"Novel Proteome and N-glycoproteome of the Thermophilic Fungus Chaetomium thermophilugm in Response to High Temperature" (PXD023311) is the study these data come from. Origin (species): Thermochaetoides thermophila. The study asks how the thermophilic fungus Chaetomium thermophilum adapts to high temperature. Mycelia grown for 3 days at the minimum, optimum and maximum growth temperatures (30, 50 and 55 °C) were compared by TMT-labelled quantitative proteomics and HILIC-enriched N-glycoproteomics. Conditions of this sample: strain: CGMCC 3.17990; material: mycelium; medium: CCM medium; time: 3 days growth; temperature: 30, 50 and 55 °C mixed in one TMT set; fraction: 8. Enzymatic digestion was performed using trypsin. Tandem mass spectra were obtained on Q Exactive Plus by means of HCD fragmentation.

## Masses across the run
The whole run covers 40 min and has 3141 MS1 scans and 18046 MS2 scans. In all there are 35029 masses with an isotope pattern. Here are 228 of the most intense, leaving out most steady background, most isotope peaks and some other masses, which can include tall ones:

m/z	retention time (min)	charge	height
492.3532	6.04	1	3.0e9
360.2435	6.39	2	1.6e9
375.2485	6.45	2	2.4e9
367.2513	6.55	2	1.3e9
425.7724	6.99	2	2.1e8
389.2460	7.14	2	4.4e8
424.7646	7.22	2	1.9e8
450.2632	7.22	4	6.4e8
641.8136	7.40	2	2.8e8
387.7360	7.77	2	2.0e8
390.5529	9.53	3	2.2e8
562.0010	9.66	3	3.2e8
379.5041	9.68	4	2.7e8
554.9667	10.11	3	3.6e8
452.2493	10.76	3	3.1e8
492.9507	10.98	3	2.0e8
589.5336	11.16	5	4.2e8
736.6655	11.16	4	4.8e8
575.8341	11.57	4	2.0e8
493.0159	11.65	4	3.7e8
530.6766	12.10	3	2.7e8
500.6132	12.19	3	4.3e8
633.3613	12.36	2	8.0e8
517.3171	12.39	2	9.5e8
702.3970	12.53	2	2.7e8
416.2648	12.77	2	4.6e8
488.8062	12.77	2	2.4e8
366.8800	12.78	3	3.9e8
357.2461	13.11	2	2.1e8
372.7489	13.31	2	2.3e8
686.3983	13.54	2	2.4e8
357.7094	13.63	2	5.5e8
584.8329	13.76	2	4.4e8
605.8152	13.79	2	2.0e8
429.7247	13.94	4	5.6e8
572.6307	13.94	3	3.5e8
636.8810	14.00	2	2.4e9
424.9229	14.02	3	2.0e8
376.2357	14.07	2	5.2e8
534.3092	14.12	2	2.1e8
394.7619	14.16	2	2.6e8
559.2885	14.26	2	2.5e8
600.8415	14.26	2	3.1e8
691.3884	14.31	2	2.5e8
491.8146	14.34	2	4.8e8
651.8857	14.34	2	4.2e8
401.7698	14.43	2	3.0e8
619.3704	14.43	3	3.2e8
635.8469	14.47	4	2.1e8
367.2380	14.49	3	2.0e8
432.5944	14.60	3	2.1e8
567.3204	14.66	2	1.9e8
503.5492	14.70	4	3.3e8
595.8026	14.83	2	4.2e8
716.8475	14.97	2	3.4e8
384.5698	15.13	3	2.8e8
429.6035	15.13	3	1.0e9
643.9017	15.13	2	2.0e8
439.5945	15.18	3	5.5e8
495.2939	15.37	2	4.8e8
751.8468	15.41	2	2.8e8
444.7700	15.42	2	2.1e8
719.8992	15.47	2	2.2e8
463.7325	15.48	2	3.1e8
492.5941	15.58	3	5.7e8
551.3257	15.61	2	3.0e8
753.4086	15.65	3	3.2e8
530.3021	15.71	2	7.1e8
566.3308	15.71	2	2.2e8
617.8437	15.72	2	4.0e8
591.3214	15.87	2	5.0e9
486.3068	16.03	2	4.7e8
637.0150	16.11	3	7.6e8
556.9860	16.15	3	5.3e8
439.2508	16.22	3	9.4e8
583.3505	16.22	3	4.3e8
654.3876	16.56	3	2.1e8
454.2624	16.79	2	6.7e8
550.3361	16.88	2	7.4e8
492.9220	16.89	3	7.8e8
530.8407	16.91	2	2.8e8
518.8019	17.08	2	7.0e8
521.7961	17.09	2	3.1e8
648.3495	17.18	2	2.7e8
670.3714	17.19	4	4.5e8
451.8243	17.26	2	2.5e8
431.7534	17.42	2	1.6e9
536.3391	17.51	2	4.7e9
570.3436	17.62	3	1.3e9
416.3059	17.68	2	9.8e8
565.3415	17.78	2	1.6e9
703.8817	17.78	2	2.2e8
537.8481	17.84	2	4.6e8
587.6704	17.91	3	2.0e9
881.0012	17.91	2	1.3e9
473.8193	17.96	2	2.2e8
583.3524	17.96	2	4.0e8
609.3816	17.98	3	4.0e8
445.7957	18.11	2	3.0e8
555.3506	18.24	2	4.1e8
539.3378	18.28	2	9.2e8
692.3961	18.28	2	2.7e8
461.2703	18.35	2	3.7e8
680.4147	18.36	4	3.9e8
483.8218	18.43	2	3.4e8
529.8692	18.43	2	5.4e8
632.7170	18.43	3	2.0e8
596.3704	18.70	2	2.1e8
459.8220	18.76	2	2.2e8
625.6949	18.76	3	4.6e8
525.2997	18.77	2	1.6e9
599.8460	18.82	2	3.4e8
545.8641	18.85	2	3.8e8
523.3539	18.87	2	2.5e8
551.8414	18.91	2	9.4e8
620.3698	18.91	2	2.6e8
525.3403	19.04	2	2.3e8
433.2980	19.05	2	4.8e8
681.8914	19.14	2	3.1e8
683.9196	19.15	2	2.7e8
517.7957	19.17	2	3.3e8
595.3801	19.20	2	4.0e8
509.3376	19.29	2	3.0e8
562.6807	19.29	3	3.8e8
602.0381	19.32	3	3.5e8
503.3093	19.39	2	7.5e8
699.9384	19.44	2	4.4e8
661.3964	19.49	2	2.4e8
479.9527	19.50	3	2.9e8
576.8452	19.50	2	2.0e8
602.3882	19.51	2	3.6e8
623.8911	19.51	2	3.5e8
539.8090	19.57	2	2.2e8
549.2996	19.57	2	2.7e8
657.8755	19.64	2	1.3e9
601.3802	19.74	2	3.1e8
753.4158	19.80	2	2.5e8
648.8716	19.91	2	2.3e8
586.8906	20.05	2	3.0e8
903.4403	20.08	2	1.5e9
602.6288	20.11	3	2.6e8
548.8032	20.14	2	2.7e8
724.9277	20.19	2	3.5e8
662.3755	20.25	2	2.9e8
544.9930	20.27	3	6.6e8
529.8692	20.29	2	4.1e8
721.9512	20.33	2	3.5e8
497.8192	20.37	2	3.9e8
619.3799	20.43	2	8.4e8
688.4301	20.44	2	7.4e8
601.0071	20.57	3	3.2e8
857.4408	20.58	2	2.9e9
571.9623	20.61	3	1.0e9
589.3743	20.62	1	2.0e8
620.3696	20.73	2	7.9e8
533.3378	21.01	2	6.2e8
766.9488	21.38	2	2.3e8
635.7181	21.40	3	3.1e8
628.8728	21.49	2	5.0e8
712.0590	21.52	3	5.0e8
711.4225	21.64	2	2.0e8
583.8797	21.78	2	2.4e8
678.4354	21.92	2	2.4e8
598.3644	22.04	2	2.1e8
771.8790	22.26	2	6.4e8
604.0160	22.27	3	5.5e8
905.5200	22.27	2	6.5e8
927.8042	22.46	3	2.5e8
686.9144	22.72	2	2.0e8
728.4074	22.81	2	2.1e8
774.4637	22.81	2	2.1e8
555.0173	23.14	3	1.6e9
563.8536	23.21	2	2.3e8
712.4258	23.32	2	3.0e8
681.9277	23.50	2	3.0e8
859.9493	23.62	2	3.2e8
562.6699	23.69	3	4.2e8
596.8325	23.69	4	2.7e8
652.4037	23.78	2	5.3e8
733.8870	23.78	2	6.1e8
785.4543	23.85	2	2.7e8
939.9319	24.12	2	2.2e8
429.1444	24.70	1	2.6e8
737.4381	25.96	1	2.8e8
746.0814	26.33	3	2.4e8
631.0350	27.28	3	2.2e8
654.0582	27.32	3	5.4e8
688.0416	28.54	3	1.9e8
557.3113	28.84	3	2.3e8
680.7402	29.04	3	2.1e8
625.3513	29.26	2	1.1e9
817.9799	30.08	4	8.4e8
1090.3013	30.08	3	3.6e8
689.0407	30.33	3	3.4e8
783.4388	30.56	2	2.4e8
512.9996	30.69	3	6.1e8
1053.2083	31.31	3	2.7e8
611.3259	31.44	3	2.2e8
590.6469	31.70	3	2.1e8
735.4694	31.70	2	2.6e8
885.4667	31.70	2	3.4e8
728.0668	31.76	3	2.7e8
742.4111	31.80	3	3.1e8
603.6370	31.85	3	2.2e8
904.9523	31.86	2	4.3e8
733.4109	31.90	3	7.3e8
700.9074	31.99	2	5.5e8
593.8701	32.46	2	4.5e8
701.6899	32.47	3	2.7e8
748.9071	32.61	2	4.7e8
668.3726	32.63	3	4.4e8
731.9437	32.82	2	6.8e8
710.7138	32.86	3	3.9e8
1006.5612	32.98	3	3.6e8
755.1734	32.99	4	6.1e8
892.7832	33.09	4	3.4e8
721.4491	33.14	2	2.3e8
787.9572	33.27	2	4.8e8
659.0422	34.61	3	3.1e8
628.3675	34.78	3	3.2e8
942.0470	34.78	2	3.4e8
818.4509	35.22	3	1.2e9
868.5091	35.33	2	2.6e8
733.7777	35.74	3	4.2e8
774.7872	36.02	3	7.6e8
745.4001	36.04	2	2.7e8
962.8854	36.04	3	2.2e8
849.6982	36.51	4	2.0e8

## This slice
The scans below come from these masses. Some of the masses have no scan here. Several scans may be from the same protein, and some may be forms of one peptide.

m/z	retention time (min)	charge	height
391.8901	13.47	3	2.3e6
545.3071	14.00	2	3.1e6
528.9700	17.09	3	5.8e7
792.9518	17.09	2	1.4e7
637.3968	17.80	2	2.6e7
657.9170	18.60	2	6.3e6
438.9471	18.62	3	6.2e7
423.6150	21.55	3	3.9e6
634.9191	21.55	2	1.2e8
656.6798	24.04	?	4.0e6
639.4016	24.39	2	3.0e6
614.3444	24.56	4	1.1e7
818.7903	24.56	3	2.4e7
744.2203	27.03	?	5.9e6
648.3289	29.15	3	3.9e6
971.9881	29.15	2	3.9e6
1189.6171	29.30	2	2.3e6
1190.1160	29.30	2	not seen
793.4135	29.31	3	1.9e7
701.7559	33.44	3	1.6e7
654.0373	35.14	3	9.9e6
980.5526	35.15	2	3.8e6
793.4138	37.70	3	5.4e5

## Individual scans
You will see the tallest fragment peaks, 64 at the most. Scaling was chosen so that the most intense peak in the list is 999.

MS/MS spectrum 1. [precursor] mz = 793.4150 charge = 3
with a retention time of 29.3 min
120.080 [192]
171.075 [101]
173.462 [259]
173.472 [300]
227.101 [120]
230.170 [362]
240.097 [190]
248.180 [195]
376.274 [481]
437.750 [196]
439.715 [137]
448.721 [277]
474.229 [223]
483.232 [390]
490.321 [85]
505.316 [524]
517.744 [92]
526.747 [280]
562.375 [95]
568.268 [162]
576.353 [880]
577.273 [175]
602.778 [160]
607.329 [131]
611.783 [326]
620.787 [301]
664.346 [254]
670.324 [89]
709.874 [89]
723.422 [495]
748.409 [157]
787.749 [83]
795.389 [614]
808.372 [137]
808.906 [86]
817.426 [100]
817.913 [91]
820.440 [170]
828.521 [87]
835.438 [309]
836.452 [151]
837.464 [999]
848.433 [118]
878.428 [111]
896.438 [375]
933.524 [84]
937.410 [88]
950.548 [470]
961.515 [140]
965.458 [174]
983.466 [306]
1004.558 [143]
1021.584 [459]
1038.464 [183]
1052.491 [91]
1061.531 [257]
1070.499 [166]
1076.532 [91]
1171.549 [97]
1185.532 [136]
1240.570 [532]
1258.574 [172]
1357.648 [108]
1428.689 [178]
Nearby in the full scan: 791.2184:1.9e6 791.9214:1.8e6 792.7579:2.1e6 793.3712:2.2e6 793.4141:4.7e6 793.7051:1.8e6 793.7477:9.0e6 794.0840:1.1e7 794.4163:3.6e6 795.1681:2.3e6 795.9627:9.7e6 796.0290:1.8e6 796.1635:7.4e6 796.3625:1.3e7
Fragment annotation:
376.274  y1+
505.316  y2+
576.353  y3+
723.422  y4+
837.464  y5+
950.548  y6+
1021.584  y7+
607.329  b3+
664.346  b4+
795.389  b5+
896.438  b6+
983.466  b7+
1070.499  b8+
1171.549  b9+
1258.574  b10+
1357.648  b11+
1428.689  b12+
820.440  y5-NH3+
933.524  y6-NH3+
1004.558  y7-NH3+
878.428  b6-H2O+
965.458  b7-H2O+
1052.491  b8-H2O+
1240.570  b10-H2O+
120.080  imm. F
230.170  whole tag
Sequence: [+229.1629]-FTEGMTSSTSVAINFAEK[+229.1629], probability 99%
Source protein: Phosphoenolpyruvate carboxykinase (ATP) (CTHT_0044390, G0S935, Chaetomium thermophilum)

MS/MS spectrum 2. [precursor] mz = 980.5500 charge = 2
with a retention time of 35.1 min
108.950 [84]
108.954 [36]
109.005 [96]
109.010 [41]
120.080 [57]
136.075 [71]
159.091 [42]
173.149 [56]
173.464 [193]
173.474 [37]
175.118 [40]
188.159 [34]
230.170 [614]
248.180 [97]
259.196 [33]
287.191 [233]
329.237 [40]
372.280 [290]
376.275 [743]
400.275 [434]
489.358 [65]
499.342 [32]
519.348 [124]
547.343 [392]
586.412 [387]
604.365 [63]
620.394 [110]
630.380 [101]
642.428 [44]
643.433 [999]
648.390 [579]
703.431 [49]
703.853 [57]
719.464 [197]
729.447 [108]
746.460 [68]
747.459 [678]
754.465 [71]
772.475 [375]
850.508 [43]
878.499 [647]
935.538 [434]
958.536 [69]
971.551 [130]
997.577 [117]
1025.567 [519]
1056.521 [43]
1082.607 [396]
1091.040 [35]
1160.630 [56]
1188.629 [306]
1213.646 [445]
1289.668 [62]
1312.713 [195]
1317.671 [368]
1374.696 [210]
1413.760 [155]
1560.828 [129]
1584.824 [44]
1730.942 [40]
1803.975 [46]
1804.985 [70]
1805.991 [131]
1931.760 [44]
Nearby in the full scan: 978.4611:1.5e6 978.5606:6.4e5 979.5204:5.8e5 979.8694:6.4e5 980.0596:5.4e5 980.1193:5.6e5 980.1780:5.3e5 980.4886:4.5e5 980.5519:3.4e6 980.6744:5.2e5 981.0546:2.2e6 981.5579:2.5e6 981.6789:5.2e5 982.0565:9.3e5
Fragment annotation:
376.275  y1+
489.358  y2+
586.412  y3+
643.433  y4+
772.475  y5+
935.538  y6+
1082.607  y7+
1213.646  y8+
1312.713  y9+
1413.760  y10+
1560.828  y11+
287.191  b1+
400.275  b2+
547.343  b3+
648.390  b4+
747.459  b5+
878.499  b6+
1025.567  b7+
1188.629  b8+
1317.671  b9+
1374.696  b10+
1584.824  b12+
754.465  y5-H2O+
630.380  b4-H2O+
729.447  b5-H2O+
259.196  a1+
372.280  a2+
519.348  a3+
620.394  a4+
719.464  a5+
850.508  a6+
997.577  a7+
1160.630  a8+
971.551  parent-H2O++
120.080  imm. F
136.075  imm. Y
230.170  whole tag
Sequence: [+229.1629]-GIFTVMFYEGPIK[+229.1629], probability 99%
Source protein: Phosphoenolpyruvate carboxykinase (ATP) (CTHT_0044390, G0S935, Chaetomium thermophilum)

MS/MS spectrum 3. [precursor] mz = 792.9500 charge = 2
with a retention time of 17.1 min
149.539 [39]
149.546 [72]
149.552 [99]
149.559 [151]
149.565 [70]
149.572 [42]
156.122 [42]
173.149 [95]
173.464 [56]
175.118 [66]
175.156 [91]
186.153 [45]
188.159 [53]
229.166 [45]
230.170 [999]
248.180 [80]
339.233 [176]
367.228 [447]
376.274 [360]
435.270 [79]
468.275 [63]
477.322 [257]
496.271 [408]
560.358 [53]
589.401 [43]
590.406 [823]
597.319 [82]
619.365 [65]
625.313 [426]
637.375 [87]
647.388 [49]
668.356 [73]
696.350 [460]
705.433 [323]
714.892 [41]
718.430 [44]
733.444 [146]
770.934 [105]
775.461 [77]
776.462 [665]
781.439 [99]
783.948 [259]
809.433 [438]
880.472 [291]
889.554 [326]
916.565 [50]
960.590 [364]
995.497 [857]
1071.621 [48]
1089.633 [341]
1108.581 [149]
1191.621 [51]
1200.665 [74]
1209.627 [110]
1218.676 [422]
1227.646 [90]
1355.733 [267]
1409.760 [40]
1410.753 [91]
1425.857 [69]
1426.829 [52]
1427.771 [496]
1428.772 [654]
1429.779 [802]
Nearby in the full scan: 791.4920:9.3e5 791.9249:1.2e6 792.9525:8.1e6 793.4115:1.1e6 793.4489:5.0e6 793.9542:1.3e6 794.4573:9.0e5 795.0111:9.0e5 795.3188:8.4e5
Fragment annotation:
376.274  y1+
477.322  y2+
590.406  y3+
705.433  y4+
776.462  y5+
889.554  y6+
960.590  y7+
1089.633  y8+
1218.676  y9+
367.228  b1+
496.271  b2+
625.313  b3+
696.350  b4+
809.433  b5+
880.472  b6+
995.497  b7+
1108.581  b8+
1209.627  b9+
1071.621  y8-H2O+
1200.665  y9-H2O+
1191.621  b9-H2O+
339.233  a1+
468.275  a2+
597.319  a3+
668.356  a4+
781.439  a5+
783.948  parent-H2O++
230.170  whole tag
Sequence: [+229.1629]-HEEALADLTK[+229.1629], probability 99%
Source protein: Mitochondrial import receptor subunit-like protein (CTHT_0062880, G0SE88, Chaetomium thermophilum)

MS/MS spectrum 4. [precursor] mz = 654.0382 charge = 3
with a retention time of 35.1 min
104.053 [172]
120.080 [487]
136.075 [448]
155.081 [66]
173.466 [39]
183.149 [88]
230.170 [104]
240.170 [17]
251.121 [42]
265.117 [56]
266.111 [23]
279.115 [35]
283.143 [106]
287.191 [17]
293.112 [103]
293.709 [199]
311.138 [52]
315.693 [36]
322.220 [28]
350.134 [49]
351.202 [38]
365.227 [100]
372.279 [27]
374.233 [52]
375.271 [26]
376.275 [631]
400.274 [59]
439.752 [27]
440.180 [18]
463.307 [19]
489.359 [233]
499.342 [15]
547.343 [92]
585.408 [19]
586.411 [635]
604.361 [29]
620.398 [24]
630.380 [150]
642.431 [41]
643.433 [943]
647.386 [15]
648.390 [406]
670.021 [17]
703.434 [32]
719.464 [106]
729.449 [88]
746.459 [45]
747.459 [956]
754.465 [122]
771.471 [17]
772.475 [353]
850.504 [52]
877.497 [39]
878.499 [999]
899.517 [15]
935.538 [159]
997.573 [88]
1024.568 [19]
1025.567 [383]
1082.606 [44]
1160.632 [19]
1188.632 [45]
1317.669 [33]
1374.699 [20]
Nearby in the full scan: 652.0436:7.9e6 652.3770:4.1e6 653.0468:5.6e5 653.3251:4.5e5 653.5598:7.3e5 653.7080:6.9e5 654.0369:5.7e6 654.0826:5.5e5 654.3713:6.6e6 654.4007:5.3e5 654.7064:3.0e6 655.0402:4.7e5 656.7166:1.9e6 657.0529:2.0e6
The same neutral mass as scan 2, in a different charge state and at about the same time. Recurring here: scan 2's b10+, y1+, y2+, y3+, y4+, y5+, y6+ and y7+.
Fragment annotation:
376.275  y1+
489.359  y2+
586.411  y3+
293.709  y3++
643.433  y4+
322.220  y4++
772.475  y5+
935.538  y6+
1082.606  y7+
287.191  b1+
400.274  b2+
547.343  b3+
648.390  b4+
747.459  b5+
878.499  b6+
1025.567  b7+
1188.632  b8+
1317.669  b9+
1374.699  b10+
754.465  y5-H2O+
630.380  b4-H2O+
729.449  b5-H2O+
372.279  a2+
620.398  a4+
719.464  a5+
850.504  a6+
997.573  a7+
1160.632  a8+
155.081  internal-GP
251.121  internal-MF-CO
265.117  internal-YE-CO
279.115  internal-MF
283.143  internal-FY-CO
293.112  internal-YE
311.138  internal-FY
350.134  internal-YEG
440.180  internal-FYE
104.053  imm. M
120.080  imm. F
136.075  imm. Y
230.170  whole tag
Sequence: [+229.1629]-GIFTVMFYEGPIK[+229.1629], probability 99%
Source protein: Phosphoenolpyruvate carboxykinase (ATP) (CTHT_0044390, G0S935, Chaetomium thermophilum)

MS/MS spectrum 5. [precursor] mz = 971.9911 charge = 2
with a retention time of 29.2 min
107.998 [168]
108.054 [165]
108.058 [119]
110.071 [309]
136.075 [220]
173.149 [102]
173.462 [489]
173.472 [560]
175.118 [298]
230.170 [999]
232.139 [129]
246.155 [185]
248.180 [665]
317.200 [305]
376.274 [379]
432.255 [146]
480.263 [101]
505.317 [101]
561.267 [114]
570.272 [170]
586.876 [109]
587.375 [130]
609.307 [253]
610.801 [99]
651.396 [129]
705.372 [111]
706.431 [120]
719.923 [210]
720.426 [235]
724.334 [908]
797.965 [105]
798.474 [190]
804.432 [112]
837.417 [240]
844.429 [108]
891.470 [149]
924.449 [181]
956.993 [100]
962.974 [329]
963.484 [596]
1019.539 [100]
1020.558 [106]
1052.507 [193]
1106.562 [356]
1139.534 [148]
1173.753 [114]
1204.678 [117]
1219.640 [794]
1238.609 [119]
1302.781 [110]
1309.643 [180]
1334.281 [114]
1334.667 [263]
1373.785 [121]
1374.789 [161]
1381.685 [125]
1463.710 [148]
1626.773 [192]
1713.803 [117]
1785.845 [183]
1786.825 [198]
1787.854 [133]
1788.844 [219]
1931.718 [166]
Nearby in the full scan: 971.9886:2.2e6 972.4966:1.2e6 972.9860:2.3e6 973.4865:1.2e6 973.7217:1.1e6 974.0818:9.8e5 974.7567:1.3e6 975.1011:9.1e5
Fragment annotation:
175.118  y1+
232.139  y2+
432.255  y4+
705.372  y7+
804.432  y8+
891.470  y9+
1106.562  y11+
1219.640  y12+
1334.667  y13+
1463.710  y14+
1626.773  y15+
317.200  b1+
480.263  b2+
609.307  b3+
724.334  b4+
837.417  b5+
924.449  b6+
1052.507  b7+
1139.534  b8+
1238.609  b9+
1309.643  b10+
962.974  parent-H2O++
136.075  imm. Y
230.170  whole tag
963.484  parent-H2O++ 13C
Sequence: [+229.1629]-SYEDLSQSVAAMSLGR, probability 99%
Source protein: RNA binding protein (CTHT_0023360, G0S4S5, Chaetomium thermophilum)

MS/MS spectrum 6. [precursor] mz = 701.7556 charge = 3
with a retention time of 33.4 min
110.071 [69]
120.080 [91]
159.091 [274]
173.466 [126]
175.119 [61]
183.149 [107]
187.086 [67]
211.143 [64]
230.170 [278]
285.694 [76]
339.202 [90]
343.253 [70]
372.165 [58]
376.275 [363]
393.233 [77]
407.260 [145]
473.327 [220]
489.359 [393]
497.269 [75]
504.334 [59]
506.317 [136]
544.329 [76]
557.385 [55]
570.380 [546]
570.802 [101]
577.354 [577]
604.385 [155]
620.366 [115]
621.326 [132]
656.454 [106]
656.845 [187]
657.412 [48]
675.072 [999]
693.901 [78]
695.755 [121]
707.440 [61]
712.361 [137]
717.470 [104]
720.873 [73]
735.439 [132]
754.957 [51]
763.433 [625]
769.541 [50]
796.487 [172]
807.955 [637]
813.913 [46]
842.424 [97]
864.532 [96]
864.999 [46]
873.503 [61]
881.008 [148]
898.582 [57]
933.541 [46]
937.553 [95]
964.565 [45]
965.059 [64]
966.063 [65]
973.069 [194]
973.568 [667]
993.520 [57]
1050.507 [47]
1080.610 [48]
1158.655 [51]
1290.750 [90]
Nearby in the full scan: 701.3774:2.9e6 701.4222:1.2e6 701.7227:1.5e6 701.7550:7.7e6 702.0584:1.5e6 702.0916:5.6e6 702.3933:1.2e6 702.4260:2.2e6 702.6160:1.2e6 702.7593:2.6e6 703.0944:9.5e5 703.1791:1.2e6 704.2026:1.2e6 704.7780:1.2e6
Fragment annotation:
376.275  y1+
489.359  y2+
604.385  y3+
717.470  y4+
864.532  y5+
1080.610  y7+
1290.750  y9+
881.008  y13++
343.253  b1+
544.329  b3+
657.412  b4+
407.260  b5++
620.366  b9++
693.901  b10++
807.955  b12++
796.487  b5-NH3+
695.755  parent-H2O+++
120.080  imm. F
230.170  whole tag
Sequence: [+229.1629]-LSNLRPLSEFLDLK[+229.1629], probability 99%
Source protein: Putative ER to golgi transport protein (CTHT_0073050, G0SHR0, Chaetomium thermophilum)

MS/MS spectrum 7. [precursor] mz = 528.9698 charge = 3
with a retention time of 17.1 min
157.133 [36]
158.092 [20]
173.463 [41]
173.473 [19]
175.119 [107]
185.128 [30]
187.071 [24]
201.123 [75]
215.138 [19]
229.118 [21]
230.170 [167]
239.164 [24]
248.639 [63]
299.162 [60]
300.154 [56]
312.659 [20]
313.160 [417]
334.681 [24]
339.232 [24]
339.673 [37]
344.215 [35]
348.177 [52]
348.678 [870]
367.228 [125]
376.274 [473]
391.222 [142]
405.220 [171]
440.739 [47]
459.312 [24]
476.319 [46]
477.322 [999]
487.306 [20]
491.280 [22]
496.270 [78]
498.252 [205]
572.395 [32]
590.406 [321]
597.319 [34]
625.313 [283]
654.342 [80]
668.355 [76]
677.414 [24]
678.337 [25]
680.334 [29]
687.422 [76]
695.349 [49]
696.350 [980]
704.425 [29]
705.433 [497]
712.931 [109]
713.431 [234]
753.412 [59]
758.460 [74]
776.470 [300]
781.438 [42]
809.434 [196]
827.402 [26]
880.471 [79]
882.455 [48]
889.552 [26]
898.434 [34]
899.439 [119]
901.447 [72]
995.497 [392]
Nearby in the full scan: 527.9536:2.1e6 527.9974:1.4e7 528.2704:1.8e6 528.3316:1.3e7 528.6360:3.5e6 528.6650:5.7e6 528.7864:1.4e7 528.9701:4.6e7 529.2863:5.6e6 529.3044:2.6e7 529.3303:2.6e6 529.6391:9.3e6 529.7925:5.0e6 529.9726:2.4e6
The same neutral mass as scan 3, at another charge and at about the same time. The peaks in common include scan 3's b6+, b7+, y1+, y2+, y3+, y4+, y5+ and y6+.
Fragment annotation:
376.274  y1+
477.322  y2+
239.164  y2++
590.406  y3+
705.433  y4+
776.470  y5+
889.552  y6+
367.228  b1+
496.270  b2+
248.639  b2++
625.313  b3+
313.160  b3++
696.350  b4+
348.678  b4++
809.434  b5+
405.220  b5++
880.471  b6+
440.739  b6++
995.497  b7+
498.252  b7++
459.312  y2-H2O+
572.395  y3-H2O+
687.422  y4-H2O+
344.215  y4-H2O++
758.460  y5-H2O+
678.337  b4-H2O+
339.673  b4-H2O++
339.232  a1+
597.319  a3+
668.355  a4+
781.438  a5+
157.133  internal-AL-CO
185.128  internal-AL
187.071  internal-AD
201.123  internal-DL-CO
215.138  internal-LT
229.118  internal-DL
300.154  internal-LAD
230.170  whole tag
Sequence: [+229.1629]-HEEALADLTK[+229.1629], probability 99%
Source protein: Mitochondrial import receptor subunit-like protein (CTHT_0062880, G0SE88, Chaetomium thermophilum)

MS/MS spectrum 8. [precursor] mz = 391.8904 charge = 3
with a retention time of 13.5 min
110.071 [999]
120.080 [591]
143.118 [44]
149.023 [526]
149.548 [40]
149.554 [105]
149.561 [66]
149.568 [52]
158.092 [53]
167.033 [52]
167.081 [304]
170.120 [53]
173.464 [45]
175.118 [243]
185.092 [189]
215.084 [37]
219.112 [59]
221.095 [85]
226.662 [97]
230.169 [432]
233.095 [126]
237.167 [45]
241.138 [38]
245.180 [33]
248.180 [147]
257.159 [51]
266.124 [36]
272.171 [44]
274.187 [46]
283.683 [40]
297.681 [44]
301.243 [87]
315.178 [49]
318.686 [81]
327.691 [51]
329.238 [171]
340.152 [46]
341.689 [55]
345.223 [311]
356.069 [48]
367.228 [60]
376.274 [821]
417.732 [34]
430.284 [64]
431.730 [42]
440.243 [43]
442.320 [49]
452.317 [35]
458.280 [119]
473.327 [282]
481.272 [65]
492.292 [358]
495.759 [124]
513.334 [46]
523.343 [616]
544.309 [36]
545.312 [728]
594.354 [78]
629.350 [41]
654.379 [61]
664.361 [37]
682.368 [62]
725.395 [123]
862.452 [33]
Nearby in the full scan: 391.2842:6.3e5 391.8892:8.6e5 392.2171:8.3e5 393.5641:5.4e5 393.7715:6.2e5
Fragment annotation:
175.118  y1+
274.187  y2+
345.223  y3+
492.292  y4+
629.350  y5+
315.178  y5++
329.238  b1+
430.284  b2+
545.312  b3+
682.368  b4+
341.689  b4++
158.092  y1-NH3+
257.159  y2-NH3+
664.361  b4-H2O+
301.243  a1+
654.379  a4+
219.112  internal-FA
110.071  imm. H
120.080  imm. F
230.169  whole tag
Sequence: [+229.1629]-VTDHFAVR, probability 99%
Source protein: J domain-containing protein (CTHT_0039270, G0S3Y0, Chaetomium thermophilum)

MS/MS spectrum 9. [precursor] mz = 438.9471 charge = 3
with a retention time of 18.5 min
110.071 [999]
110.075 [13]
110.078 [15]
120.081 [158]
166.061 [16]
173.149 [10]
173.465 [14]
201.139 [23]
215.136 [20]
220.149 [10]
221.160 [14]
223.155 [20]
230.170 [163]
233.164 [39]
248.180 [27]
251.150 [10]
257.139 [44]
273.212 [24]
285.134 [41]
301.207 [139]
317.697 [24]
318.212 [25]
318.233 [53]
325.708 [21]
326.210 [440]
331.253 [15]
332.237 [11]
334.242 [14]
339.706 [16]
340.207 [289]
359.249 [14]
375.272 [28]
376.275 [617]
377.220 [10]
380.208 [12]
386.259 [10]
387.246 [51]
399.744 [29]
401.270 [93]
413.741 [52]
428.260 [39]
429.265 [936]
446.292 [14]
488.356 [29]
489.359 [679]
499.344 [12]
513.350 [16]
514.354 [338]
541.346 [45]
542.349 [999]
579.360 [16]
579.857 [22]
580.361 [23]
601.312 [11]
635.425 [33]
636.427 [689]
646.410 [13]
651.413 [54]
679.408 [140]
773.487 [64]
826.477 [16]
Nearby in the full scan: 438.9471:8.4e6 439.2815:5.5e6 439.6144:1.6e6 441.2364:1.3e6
Fragment annotation:
376.275  y1+
489.359  y2+
636.427  y3+
773.487  y4+
387.246  y4++
301.207  b1+
429.265  b2+
542.349  b3+
679.408  b4+
340.207  b4++
826.477  b5+
413.741  b5++
359.249  y1-NH3+
273.212  a1+
401.270  a2+
514.354  a3+
651.413  a4+
223.155  internal-LH-CO
251.150  internal-LH
257.139  internal-HF-CO
285.134  internal-HF
110.071  imm. H
120.081  imm. F
230.170  whole tag
Sequence: [+229.1629]-AQLHFIK[+229.1629], probability 99%
Source protein: Mitochondrial import receptor subunit-like protein (CTHT_0062880, G0SE88, Chaetomium thermophilum)

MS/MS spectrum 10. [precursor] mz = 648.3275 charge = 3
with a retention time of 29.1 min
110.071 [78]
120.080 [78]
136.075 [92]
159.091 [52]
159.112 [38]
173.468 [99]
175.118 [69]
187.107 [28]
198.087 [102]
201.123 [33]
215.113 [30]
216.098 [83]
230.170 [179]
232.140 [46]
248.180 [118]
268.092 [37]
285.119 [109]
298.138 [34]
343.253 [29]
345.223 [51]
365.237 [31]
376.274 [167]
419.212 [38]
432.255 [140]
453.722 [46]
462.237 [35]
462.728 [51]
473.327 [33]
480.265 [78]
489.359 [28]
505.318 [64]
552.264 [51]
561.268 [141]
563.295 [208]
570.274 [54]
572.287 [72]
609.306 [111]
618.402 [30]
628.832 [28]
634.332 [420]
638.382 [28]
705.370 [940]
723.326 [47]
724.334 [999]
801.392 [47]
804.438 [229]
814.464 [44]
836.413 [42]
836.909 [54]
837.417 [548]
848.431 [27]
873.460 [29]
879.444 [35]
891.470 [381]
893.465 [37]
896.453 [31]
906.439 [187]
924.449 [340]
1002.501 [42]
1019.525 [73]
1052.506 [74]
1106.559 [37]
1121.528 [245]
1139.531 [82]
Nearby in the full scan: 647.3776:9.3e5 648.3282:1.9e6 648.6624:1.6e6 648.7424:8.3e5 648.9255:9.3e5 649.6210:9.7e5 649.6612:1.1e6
The same neutral mass as scan 5, in a different charge state and at about the same time. Recurring here: scan 5's b8+, y1+, y2+, y4+, y7+, y8+, y9+ and y11+.
Fragment annotation:
175.118  y1+
232.140  y2+
345.223  y3+
432.255  y4+
563.295  y5+
634.332  y6+
705.370  y7+
804.438  y8+
891.470  y9+
1019.525  y10+
1106.559  y11+
480.265  b2+
609.306  b3+
724.334  b4+
837.417  b5+
924.449  b6+
1052.506  b7+
1139.531  b8+
215.113  y2-NH3+
873.460  y9-H2O+
1002.501  y10-NH3+
906.439  b6-H2O+
1121.528  b8-H2O+
896.453  a6+
159.112  internal-SV-CO
187.107  internal-SV
198.087  internal-SQ-H2O
201.123  internal-LS
216.098  internal-SQ
136.075  imm. Y
230.170  whole tag
Sequence: [+229.1629]-SYEDLSQSVAAMSLGR, probability 99%
Source protein: RNA binding protein (CTHT_0023360, G0S4S5, Chaetomium thermophilum)

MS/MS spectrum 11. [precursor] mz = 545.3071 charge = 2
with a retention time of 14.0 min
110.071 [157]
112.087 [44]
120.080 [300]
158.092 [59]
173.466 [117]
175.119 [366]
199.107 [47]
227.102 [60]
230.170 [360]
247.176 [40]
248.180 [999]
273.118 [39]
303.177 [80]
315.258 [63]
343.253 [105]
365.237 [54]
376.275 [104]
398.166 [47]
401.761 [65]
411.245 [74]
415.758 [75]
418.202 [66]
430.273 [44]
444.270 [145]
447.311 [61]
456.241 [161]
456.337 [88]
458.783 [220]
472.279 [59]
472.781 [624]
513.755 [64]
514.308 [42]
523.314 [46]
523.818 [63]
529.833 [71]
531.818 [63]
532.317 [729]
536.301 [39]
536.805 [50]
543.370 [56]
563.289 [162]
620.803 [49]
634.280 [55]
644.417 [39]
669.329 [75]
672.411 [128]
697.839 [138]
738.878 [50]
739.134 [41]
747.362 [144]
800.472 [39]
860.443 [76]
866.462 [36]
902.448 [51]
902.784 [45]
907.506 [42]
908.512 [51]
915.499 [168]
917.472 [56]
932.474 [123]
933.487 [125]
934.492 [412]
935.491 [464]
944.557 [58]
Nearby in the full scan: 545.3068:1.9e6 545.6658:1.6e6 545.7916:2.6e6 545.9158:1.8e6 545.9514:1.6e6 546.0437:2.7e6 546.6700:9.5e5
Fragment annotation:
175.119  y1+
418.202  y3+
634.280  y5+
747.362  y6+
343.253  b1+
456.337  b2+
543.370  b3+
672.411  b4+
800.472  b5+
915.499  b6+
158.092  y1-NH3+
273.118  y2-NH3+
315.258  a1+
644.417  a4+
536.301  parent-H2O++
112.087  imm. R-NH3
230.170  whole tag
536.805  parent-H2O++ 13C
Sequence: [+229.1629]-ILSEQDR, probability 99%
Source protein: ABC transporter domain-containing protein (CTHT_0010880, G0S0Q6, Chaetomium thermophilum)

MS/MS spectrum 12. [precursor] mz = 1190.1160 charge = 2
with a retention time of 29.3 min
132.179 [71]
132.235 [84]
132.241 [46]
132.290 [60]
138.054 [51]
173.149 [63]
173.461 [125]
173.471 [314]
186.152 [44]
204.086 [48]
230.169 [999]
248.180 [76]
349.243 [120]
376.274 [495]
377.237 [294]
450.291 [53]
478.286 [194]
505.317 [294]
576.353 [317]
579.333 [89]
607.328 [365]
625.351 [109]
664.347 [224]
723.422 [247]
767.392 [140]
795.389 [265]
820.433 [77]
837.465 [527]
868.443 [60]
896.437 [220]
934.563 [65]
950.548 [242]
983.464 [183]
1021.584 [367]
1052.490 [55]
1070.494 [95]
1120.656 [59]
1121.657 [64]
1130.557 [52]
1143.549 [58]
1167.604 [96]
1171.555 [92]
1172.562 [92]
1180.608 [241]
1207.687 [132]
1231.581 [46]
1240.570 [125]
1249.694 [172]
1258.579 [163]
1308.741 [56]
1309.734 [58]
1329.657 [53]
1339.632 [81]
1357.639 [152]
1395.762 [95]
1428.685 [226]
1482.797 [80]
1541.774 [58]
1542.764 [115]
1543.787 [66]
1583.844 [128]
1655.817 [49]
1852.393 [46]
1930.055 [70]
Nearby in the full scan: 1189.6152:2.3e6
Fragment annotation:
376.274  y1+
505.317  y2+
576.353  y3+
723.422  y4+
837.465  y5+
950.548  y6+
1021.584  y7+
1120.656  y8+
1207.687  y9+
1308.741  y10+
1395.762  y11+
1482.797  y12+
1583.844  y13+
377.237  b1+
478.286  b2+
607.328  b3+
664.347  b4+
795.389  b5+
896.437  b6+
983.464  b7+
1070.494  b8+
1171.555  b9+
1258.579  b10+
1357.639  b11+
1428.685  b12+
1541.774  b13+
1655.817  b14+
820.433  y5-NH3+
1052.490  b8-H2O+
1240.570  b10-H2O+
1339.632  b11-H2O+
349.243  a1+
450.291  a2+
579.333  a3+
767.392  a5+
868.443  a6+
1143.549  a9+
1329.657  a11+
1180.608  parent-H2O++
230.169  whole tag
1121.657  y8+ 13C
1172.562  b9+ 13C
1309.734  y10+ 13C
1542.764  b13+ 13C
Sequence: [+229.1629]-FTEGMTSSTSVAINFAEK[+229.1629] as its M+1 isotope, probability 99%
Source protein: Phosphoenolpyruvate carboxykinase (ATP) (CTHT_0044390, G0S935, Chaetomium thermophilum)

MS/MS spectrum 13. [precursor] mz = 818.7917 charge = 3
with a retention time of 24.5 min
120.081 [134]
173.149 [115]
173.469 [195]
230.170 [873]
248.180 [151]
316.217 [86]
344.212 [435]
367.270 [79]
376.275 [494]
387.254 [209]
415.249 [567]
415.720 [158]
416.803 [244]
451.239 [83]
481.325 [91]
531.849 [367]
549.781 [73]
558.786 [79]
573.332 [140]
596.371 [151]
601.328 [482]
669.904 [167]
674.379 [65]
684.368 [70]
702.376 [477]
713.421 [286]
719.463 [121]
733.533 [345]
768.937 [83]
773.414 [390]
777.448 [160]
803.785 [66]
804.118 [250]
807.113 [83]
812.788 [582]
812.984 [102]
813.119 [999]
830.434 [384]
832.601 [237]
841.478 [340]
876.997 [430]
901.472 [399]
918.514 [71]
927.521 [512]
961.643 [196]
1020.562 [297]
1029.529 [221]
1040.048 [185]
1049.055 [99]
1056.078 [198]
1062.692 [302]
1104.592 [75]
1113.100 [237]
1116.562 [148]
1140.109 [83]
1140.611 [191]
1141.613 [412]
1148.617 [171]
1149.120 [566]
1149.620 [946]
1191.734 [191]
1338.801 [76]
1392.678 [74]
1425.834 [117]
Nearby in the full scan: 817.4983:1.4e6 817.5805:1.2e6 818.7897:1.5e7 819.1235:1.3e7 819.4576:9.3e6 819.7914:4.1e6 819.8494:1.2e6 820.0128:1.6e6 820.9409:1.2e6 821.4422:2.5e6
Fragment annotation:
376.275  y1+
733.533  y2+
367.270  y2++
832.601  y3+
416.803  y3++
961.643  y4+
481.325  y4++
1062.692  y5+
531.849  y5++
1191.734  y6+
596.371  y6++
1338.801  y7+
669.904  y7++
1425.834  y8+
713.421  y8++
777.448  y9++
841.478  y11++
876.997  y12++
927.521  y13++
1020.562  y14++
1056.078  y15++
344.212  b1+
415.249  b2+
601.328  b3+
702.376  b4+
773.414  b5+
830.434  b6+
901.472  b7+
1029.529  b8+
1116.562  b9+
1392.678  b11+
1040.048  b15++
768.937  y9-NH3++
918.514  y13-H2O++
684.368  b4-H2O+
316.217  a1+
387.254  a2+
573.332  a3+
674.379  a4+
812.788  parent-H2O+++
813.119  parent-NH3+++
120.081  imm. F
230.170  whole tag
Sequence: [+229.1629]-NAWTAGAQSFETEVK[+229.1629]K[+229.1629], probability 99%
Source protein: Phosphoenolpyruvate carboxykinase (ATP) (CTHT_0044390, G0S935, Chaetomium thermophilum)

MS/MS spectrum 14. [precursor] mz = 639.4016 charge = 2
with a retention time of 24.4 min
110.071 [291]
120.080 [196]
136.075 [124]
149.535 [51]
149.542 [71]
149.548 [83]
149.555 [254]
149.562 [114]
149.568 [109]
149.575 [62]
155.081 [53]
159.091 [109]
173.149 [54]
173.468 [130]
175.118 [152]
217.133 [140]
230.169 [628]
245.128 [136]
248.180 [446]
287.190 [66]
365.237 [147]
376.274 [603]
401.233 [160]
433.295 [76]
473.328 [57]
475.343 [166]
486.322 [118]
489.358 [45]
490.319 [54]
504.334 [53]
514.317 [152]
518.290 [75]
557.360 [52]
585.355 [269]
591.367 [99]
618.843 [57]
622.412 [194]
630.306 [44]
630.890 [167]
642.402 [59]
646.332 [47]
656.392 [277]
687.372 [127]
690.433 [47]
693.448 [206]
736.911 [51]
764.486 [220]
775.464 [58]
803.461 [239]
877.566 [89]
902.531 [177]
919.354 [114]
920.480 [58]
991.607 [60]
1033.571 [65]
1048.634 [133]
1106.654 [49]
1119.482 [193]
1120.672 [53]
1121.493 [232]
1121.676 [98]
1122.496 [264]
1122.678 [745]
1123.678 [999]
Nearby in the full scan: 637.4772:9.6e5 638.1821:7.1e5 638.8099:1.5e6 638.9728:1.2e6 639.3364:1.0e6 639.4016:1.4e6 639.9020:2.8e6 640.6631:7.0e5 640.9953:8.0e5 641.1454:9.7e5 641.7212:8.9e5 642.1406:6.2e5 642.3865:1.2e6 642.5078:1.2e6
Fragment annotation:
376.274  y1+
475.343  y2+
622.412  y3+
693.448  y4+
764.486  y5+
877.566  y6+
991.607  y7+
287.190  b1+
401.233  b2+
514.317  b3+
585.355  b4+
656.392  b5+
803.461  b6+
902.531  b7+
486.322  a3+
557.360  a4+
775.464  a6+
630.890  parent-NH3++
120.080  imm. F
230.169  whole tag
Sequence: [+229.1629]-GNLAAFVK[+229.1629], probability 99%
Source protein: ABC transporter domain-containing protein (CTHT_0010880, G0S0Q6, Chaetomium thermophilum)

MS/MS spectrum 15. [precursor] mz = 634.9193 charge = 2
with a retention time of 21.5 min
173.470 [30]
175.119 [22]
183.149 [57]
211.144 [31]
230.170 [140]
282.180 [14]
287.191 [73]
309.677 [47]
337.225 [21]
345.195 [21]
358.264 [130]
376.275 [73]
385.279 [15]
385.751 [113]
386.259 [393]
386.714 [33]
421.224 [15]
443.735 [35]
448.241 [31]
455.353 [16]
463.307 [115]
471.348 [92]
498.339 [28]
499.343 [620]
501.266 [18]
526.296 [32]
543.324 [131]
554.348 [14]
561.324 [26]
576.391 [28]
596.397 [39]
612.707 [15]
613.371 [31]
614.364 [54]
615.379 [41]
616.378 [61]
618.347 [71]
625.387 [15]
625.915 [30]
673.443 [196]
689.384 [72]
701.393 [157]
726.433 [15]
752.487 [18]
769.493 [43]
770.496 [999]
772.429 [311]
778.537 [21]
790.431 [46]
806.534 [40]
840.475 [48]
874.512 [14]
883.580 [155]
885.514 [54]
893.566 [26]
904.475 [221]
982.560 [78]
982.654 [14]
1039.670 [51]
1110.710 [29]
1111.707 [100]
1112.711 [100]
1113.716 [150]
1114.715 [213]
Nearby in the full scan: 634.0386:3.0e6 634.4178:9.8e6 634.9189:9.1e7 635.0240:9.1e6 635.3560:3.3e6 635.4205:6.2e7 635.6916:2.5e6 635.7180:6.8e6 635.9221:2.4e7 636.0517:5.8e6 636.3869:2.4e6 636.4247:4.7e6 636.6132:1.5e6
Fragment annotation:
376.275  y1+
463.307  y2+
576.391  y3+
673.443  y4+
337.225  y4++
770.496  y5+
385.751  y5++
883.580  y6+
982.654  y7+
287.191  b1+
386.259  b2+
499.343  b3+
596.397  b4+
806.534  b6+
893.566  b7+
752.487  y5-H2O+
358.264  a2+
471.348  a3+
778.537  a6+
625.915  parent-H2O++
183.149  internal-LP-CO
211.144  internal-LP
230.170  whole tag
Sequence: [+229.1629]-GVLPPISK[+229.1629], probability 99%
Source protein: Phosphoenolpyruvate carboxykinase (ATP) (CTHT_0044390, G0S935, Chaetomium thermophilum)

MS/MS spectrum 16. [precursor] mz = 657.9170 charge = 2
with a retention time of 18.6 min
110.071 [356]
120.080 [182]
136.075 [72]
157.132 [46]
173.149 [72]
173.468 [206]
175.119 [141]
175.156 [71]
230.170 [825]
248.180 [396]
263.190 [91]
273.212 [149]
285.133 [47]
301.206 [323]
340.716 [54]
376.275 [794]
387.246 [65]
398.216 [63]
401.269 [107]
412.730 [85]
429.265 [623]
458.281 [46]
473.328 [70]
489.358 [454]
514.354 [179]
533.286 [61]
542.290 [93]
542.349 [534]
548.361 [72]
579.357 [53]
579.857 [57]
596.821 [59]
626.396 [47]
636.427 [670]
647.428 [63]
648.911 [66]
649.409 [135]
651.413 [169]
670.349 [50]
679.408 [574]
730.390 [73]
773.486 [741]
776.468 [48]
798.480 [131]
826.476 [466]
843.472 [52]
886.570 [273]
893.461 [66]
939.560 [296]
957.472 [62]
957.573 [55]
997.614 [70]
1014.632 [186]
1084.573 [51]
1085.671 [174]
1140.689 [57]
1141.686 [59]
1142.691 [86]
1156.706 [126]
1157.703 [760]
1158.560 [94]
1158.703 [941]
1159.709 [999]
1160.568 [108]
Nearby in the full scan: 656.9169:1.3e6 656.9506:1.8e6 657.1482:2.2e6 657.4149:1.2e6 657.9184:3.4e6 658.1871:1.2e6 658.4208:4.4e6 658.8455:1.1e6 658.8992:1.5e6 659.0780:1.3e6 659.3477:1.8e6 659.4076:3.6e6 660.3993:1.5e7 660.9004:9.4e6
The same neutral mass as scan 9, at another charge and at about the same time. Shared peaks include scan 9's b3+, b4+, b5+, y1+, y2+, y3+, y4+ and y4++.
Fragment annotation:
376.275  y1+
489.358  y2+
636.427  y3+
773.486  y4+
387.246  y4++
886.570  y5+
1014.632  y6+
301.206  b1+
429.265  b2+
542.349  b3+
679.408  b4+
826.476  b5+
939.560  b6+
273.212  a1+
401.269  a2+
514.354  a3+
651.413  a4+
798.480  a5+
648.911  parent-H2O++
649.409  parent-NH3++
285.133  internal-HF
398.216  internal-LHF
110.071  imm. H
120.080  imm. F
230.170  whole tag
Sequence: [+229.1629]-AQLHFIK[+229.1629], probability 99%
Source protein: Mitochondrial import receptor subunit-like protein (CTHT_0062880, G0SE88, Chaetomium thermophilum)

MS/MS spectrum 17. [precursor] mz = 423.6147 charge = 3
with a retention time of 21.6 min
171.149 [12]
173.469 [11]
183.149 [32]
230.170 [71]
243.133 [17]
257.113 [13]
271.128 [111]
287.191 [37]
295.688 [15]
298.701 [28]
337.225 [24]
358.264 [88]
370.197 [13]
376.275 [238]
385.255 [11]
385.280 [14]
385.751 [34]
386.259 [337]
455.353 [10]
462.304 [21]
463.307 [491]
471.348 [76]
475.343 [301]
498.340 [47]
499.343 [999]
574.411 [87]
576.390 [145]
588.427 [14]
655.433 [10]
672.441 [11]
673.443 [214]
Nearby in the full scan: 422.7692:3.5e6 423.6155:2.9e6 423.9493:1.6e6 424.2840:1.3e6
Same neutral mass as scan 15, in a different charge state and at about the same time. Shared peaks include that scan's b2+, b3+, y1+, y2+, y3+, y4+, y4++ and y5++.
Fragment annotation:
376.275  y1+
463.307  y2+
576.390  y3+
673.443  y4+
337.225  y4++
385.751  y5++
287.191  b1+
386.259  b2+
499.343  b3+
655.433  y4-H2O+
358.264  a2+
471.348  a3+
230.170  whole tag
Sequence: [+229.1629]-GVLPPISK[+229.1629], probability 99%
Source protein: Phosphoenolpyruvate carboxykinase (ATP) (CTHT_0044390, G0S935, Chaetomium thermophilum)

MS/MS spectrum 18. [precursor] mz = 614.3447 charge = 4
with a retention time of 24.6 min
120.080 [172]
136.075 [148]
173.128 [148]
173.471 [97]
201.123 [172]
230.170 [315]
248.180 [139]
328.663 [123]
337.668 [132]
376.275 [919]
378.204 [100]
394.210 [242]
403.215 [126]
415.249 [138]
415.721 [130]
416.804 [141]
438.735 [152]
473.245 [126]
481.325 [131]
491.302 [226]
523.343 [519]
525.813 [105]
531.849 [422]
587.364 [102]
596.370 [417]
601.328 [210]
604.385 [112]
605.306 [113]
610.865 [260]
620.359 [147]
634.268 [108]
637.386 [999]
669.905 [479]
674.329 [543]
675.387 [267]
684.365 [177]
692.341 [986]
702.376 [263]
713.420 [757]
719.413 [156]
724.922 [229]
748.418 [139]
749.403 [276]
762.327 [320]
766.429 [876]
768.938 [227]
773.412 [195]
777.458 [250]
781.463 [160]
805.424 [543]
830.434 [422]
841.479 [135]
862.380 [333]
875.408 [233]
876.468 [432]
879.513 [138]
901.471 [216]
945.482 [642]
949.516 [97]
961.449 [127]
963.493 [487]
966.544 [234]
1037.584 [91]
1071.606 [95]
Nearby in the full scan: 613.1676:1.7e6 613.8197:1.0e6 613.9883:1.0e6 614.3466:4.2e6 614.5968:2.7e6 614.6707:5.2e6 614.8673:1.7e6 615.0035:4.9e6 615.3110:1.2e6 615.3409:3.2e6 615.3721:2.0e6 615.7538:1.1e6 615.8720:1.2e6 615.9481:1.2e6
Same neutral mass as scan 13, at another charge and at about the same time. The peaks in common include that scan's y1+, y3++, y4++, y5++, y6++, y7++, y8++ and y11++.
Fragment annotation:
376.275  y1+
416.804  y3++
481.325  y4++
531.849  y5++
596.370  y6++
669.905  y7++
713.420  y8++
841.479  y11++
415.249  b2+
601.328  b3+
702.376  b4+
773.412  b5+
830.434  b6+
901.471  b7+
587.364  y6-H2O++
768.938  y9-NH3++
684.365  b4-H2O+
120.080  imm. F
230.170  whole tag
Sequence: [+229.1629]-NAWTAGAQSFETEVK[+229.1629]K[+229.1629], probability 99%
Source protein: Phosphoenolpyruvate carboxykinase (ATP) (CTHT_0044390, G0S935, Chaetomium thermophilum)
Likely co-fragmented peptide: [+229.1629]-SNSSSIASLENFK[+229.1629], charge 3, m/z 614.67; its peaks: y2+ 523.343, b4+ 605.306, y3+ 637.386, b5+ 692.341, y4+ 766.429, b6+ 805.424, y5+ 879.513, b8+ 963.493, y6+ 966.544, y7+ 1037.584

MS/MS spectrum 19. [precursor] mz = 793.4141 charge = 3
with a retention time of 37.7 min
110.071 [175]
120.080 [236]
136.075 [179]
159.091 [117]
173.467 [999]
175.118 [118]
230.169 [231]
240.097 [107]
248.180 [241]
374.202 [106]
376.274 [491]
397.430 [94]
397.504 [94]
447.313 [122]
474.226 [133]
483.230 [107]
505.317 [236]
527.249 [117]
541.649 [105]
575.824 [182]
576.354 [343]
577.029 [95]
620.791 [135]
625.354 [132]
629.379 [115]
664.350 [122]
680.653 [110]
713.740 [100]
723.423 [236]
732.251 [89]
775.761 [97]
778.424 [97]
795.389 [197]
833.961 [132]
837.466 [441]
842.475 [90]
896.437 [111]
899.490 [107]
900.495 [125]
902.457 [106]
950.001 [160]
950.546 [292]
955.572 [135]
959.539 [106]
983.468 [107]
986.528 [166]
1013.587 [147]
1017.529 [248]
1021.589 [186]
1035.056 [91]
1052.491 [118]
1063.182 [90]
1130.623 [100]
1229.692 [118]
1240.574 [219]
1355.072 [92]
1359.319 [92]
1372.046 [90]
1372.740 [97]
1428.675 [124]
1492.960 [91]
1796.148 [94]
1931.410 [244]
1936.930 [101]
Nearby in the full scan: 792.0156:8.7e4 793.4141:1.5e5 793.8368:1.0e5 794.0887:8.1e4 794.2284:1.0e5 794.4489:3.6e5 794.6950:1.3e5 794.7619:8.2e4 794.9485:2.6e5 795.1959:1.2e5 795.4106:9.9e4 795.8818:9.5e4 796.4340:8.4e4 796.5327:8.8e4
Same precursor as scan 1, but 8 min later. Recurring here: that scan's b12+, y1+, y2+, y3+, y4+, y5+, y6+ and y7+.
Fragment annotation:
376.274  y1+
505.317  y2+
576.354  y3+
723.423  y4+
837.466  y5+
950.546  y6+
1021.589  y7+
664.350  b4+
795.389  b5+
896.437  b6+
983.468  b7+
1428.675  b12+
1052.491  b8-H2O+
1240.574  b10-H2O+
120.080  imm. F
230.169  whole tag
Sequence: [+229.1629]-FTEGMTSSTSVAINFAEK[+229.1629], probability 99%
Source protein: Phosphoenolpyruvate carboxykinase (ATP) (CTHT_0044390, G0S935, Chaetomium thermophilum)

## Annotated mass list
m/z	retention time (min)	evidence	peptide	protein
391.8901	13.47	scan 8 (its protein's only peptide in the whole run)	[+229.1629]-VTDHFAVR	J domain-containing protein (G0S3Y0) (rests on one peptide)
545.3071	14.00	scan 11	[+229.1629]-ILSEQDR	ABC transporter domain-containing protein (G0S0Q6)
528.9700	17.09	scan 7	[+229.1629]-HEEALADLTK[+229.1629]	Mitochondrial import receptor subunit-like protein (G0SE88)
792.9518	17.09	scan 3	[+229.1629]-HEEALADLTK[+229.1629]	Mitochondrial import receptor subunit-like protein (G0SE88)
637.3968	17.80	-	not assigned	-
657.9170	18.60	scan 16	[+229.1629]-AQLHFIK[+229.1629]	Mitochondrial import receptor subunit-like protein (G0SE88)
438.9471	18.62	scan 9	[+229.1629]-AQLHFIK[+229.1629]	Mitochondrial import receptor subunit-like protein (G0SE88)
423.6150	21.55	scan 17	[+229.1629]-GVLPPISK[+229.1629]	Phosphoenolpyruvate carboxykinase (ATP) (G0S935)
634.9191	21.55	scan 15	[+229.1629]-GVLPPISK[+229.1629]	Phosphoenolpyruvate carboxykinase (ATP) (G0S935)
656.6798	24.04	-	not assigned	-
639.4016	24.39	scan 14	[+229.1629]-GNLAAFVK[+229.1629]	ABC transporter domain-containing protein (G0S0Q6)
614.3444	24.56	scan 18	[+229.1629]-NAWTAGAQSFETEVK[+229.1629]K[+229.1629]	Phosphoenolpyruvate carboxykinase (ATP) (G0S935)
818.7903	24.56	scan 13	[+229.1629]-NAWTAGAQSFETEVK[+229.1629]K[+229.1629]	Phosphoenolpyruvate carboxykinase (ATP) (G0S935)
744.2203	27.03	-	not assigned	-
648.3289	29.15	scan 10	[+229.1629]-SYEDLSQSVAAMSLGR	RNA binding protein (G0S4S5)
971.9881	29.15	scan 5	[+229.1629]-SYEDLSQSVAAMSLGR	RNA binding protein (G0S4S5)
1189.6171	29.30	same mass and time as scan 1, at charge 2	[+229.1629]-FTEGMTSSTSVAINFAEK[+229.1629]	Phosphoenolpyruvate carboxykinase (ATP) (G0S935)
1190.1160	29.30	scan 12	[+229.1629]-FTEGMTSSTSVAINFAEK[+229.1629] as its M+1 isotope	Phosphoenolpyruvate carboxykinase (ATP) (G0S935)
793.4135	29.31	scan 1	[+229.1629]-FTEGMTSSTSVAINFAEK[+229.1629]	Phosphoenolpyruvate carboxykinase (ATP) (G0S935)
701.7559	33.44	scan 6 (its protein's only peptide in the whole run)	[+229.1629]-LSNLRPLSEFLDLK[+229.1629]	Putative ER to golgi transport protein (G0SHR0) (rests on one peptide)
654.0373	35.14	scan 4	[+229.1629]-GIFTVMFYEGPIK[+229.1629]	Phosphoenolpyruvate carboxykinase (ATP) (G0S935)
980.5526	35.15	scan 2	[+229.1629]-GIFTVMFYEGPIK[+229.1629]	Phosphoenolpyruvate carboxykinase (ATP) (G0S935)
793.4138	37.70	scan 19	[+229.1629]-FTEGMTSSTSVAINFAEK[+229.1629]	Phosphoenolpyruvate carboxykinase (ATP) (G0S935)

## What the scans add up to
- Scans 1, 2, 4, 12, 13, 15, 17, 18 and 19: 4 peptides of Phosphoenolpyruvate carboxykinase (ATP) (CTHT_0044390, G0S935, Chaetomium thermophilum). These scans cover residues 228-245, 261-273, 415-422 and 552-567 of its 594 residues.
- Scans 3, 7, 9 and 16: 2 peptides of Mitochondrial import receptor subunit-like protein (CTHT_0062880, G0SE88, Chaetomium thermophilum). These scans cover residues 351-360 and 410-416 of its 617 residues.
- Scans 11 and 14: 2 peptides of ABC transporter domain-containing protein (CTHT_0010880, G0S0Q6, Chaetomium thermophilum). These scans cover residues 668-675 and 820-826 of its 1114 residues.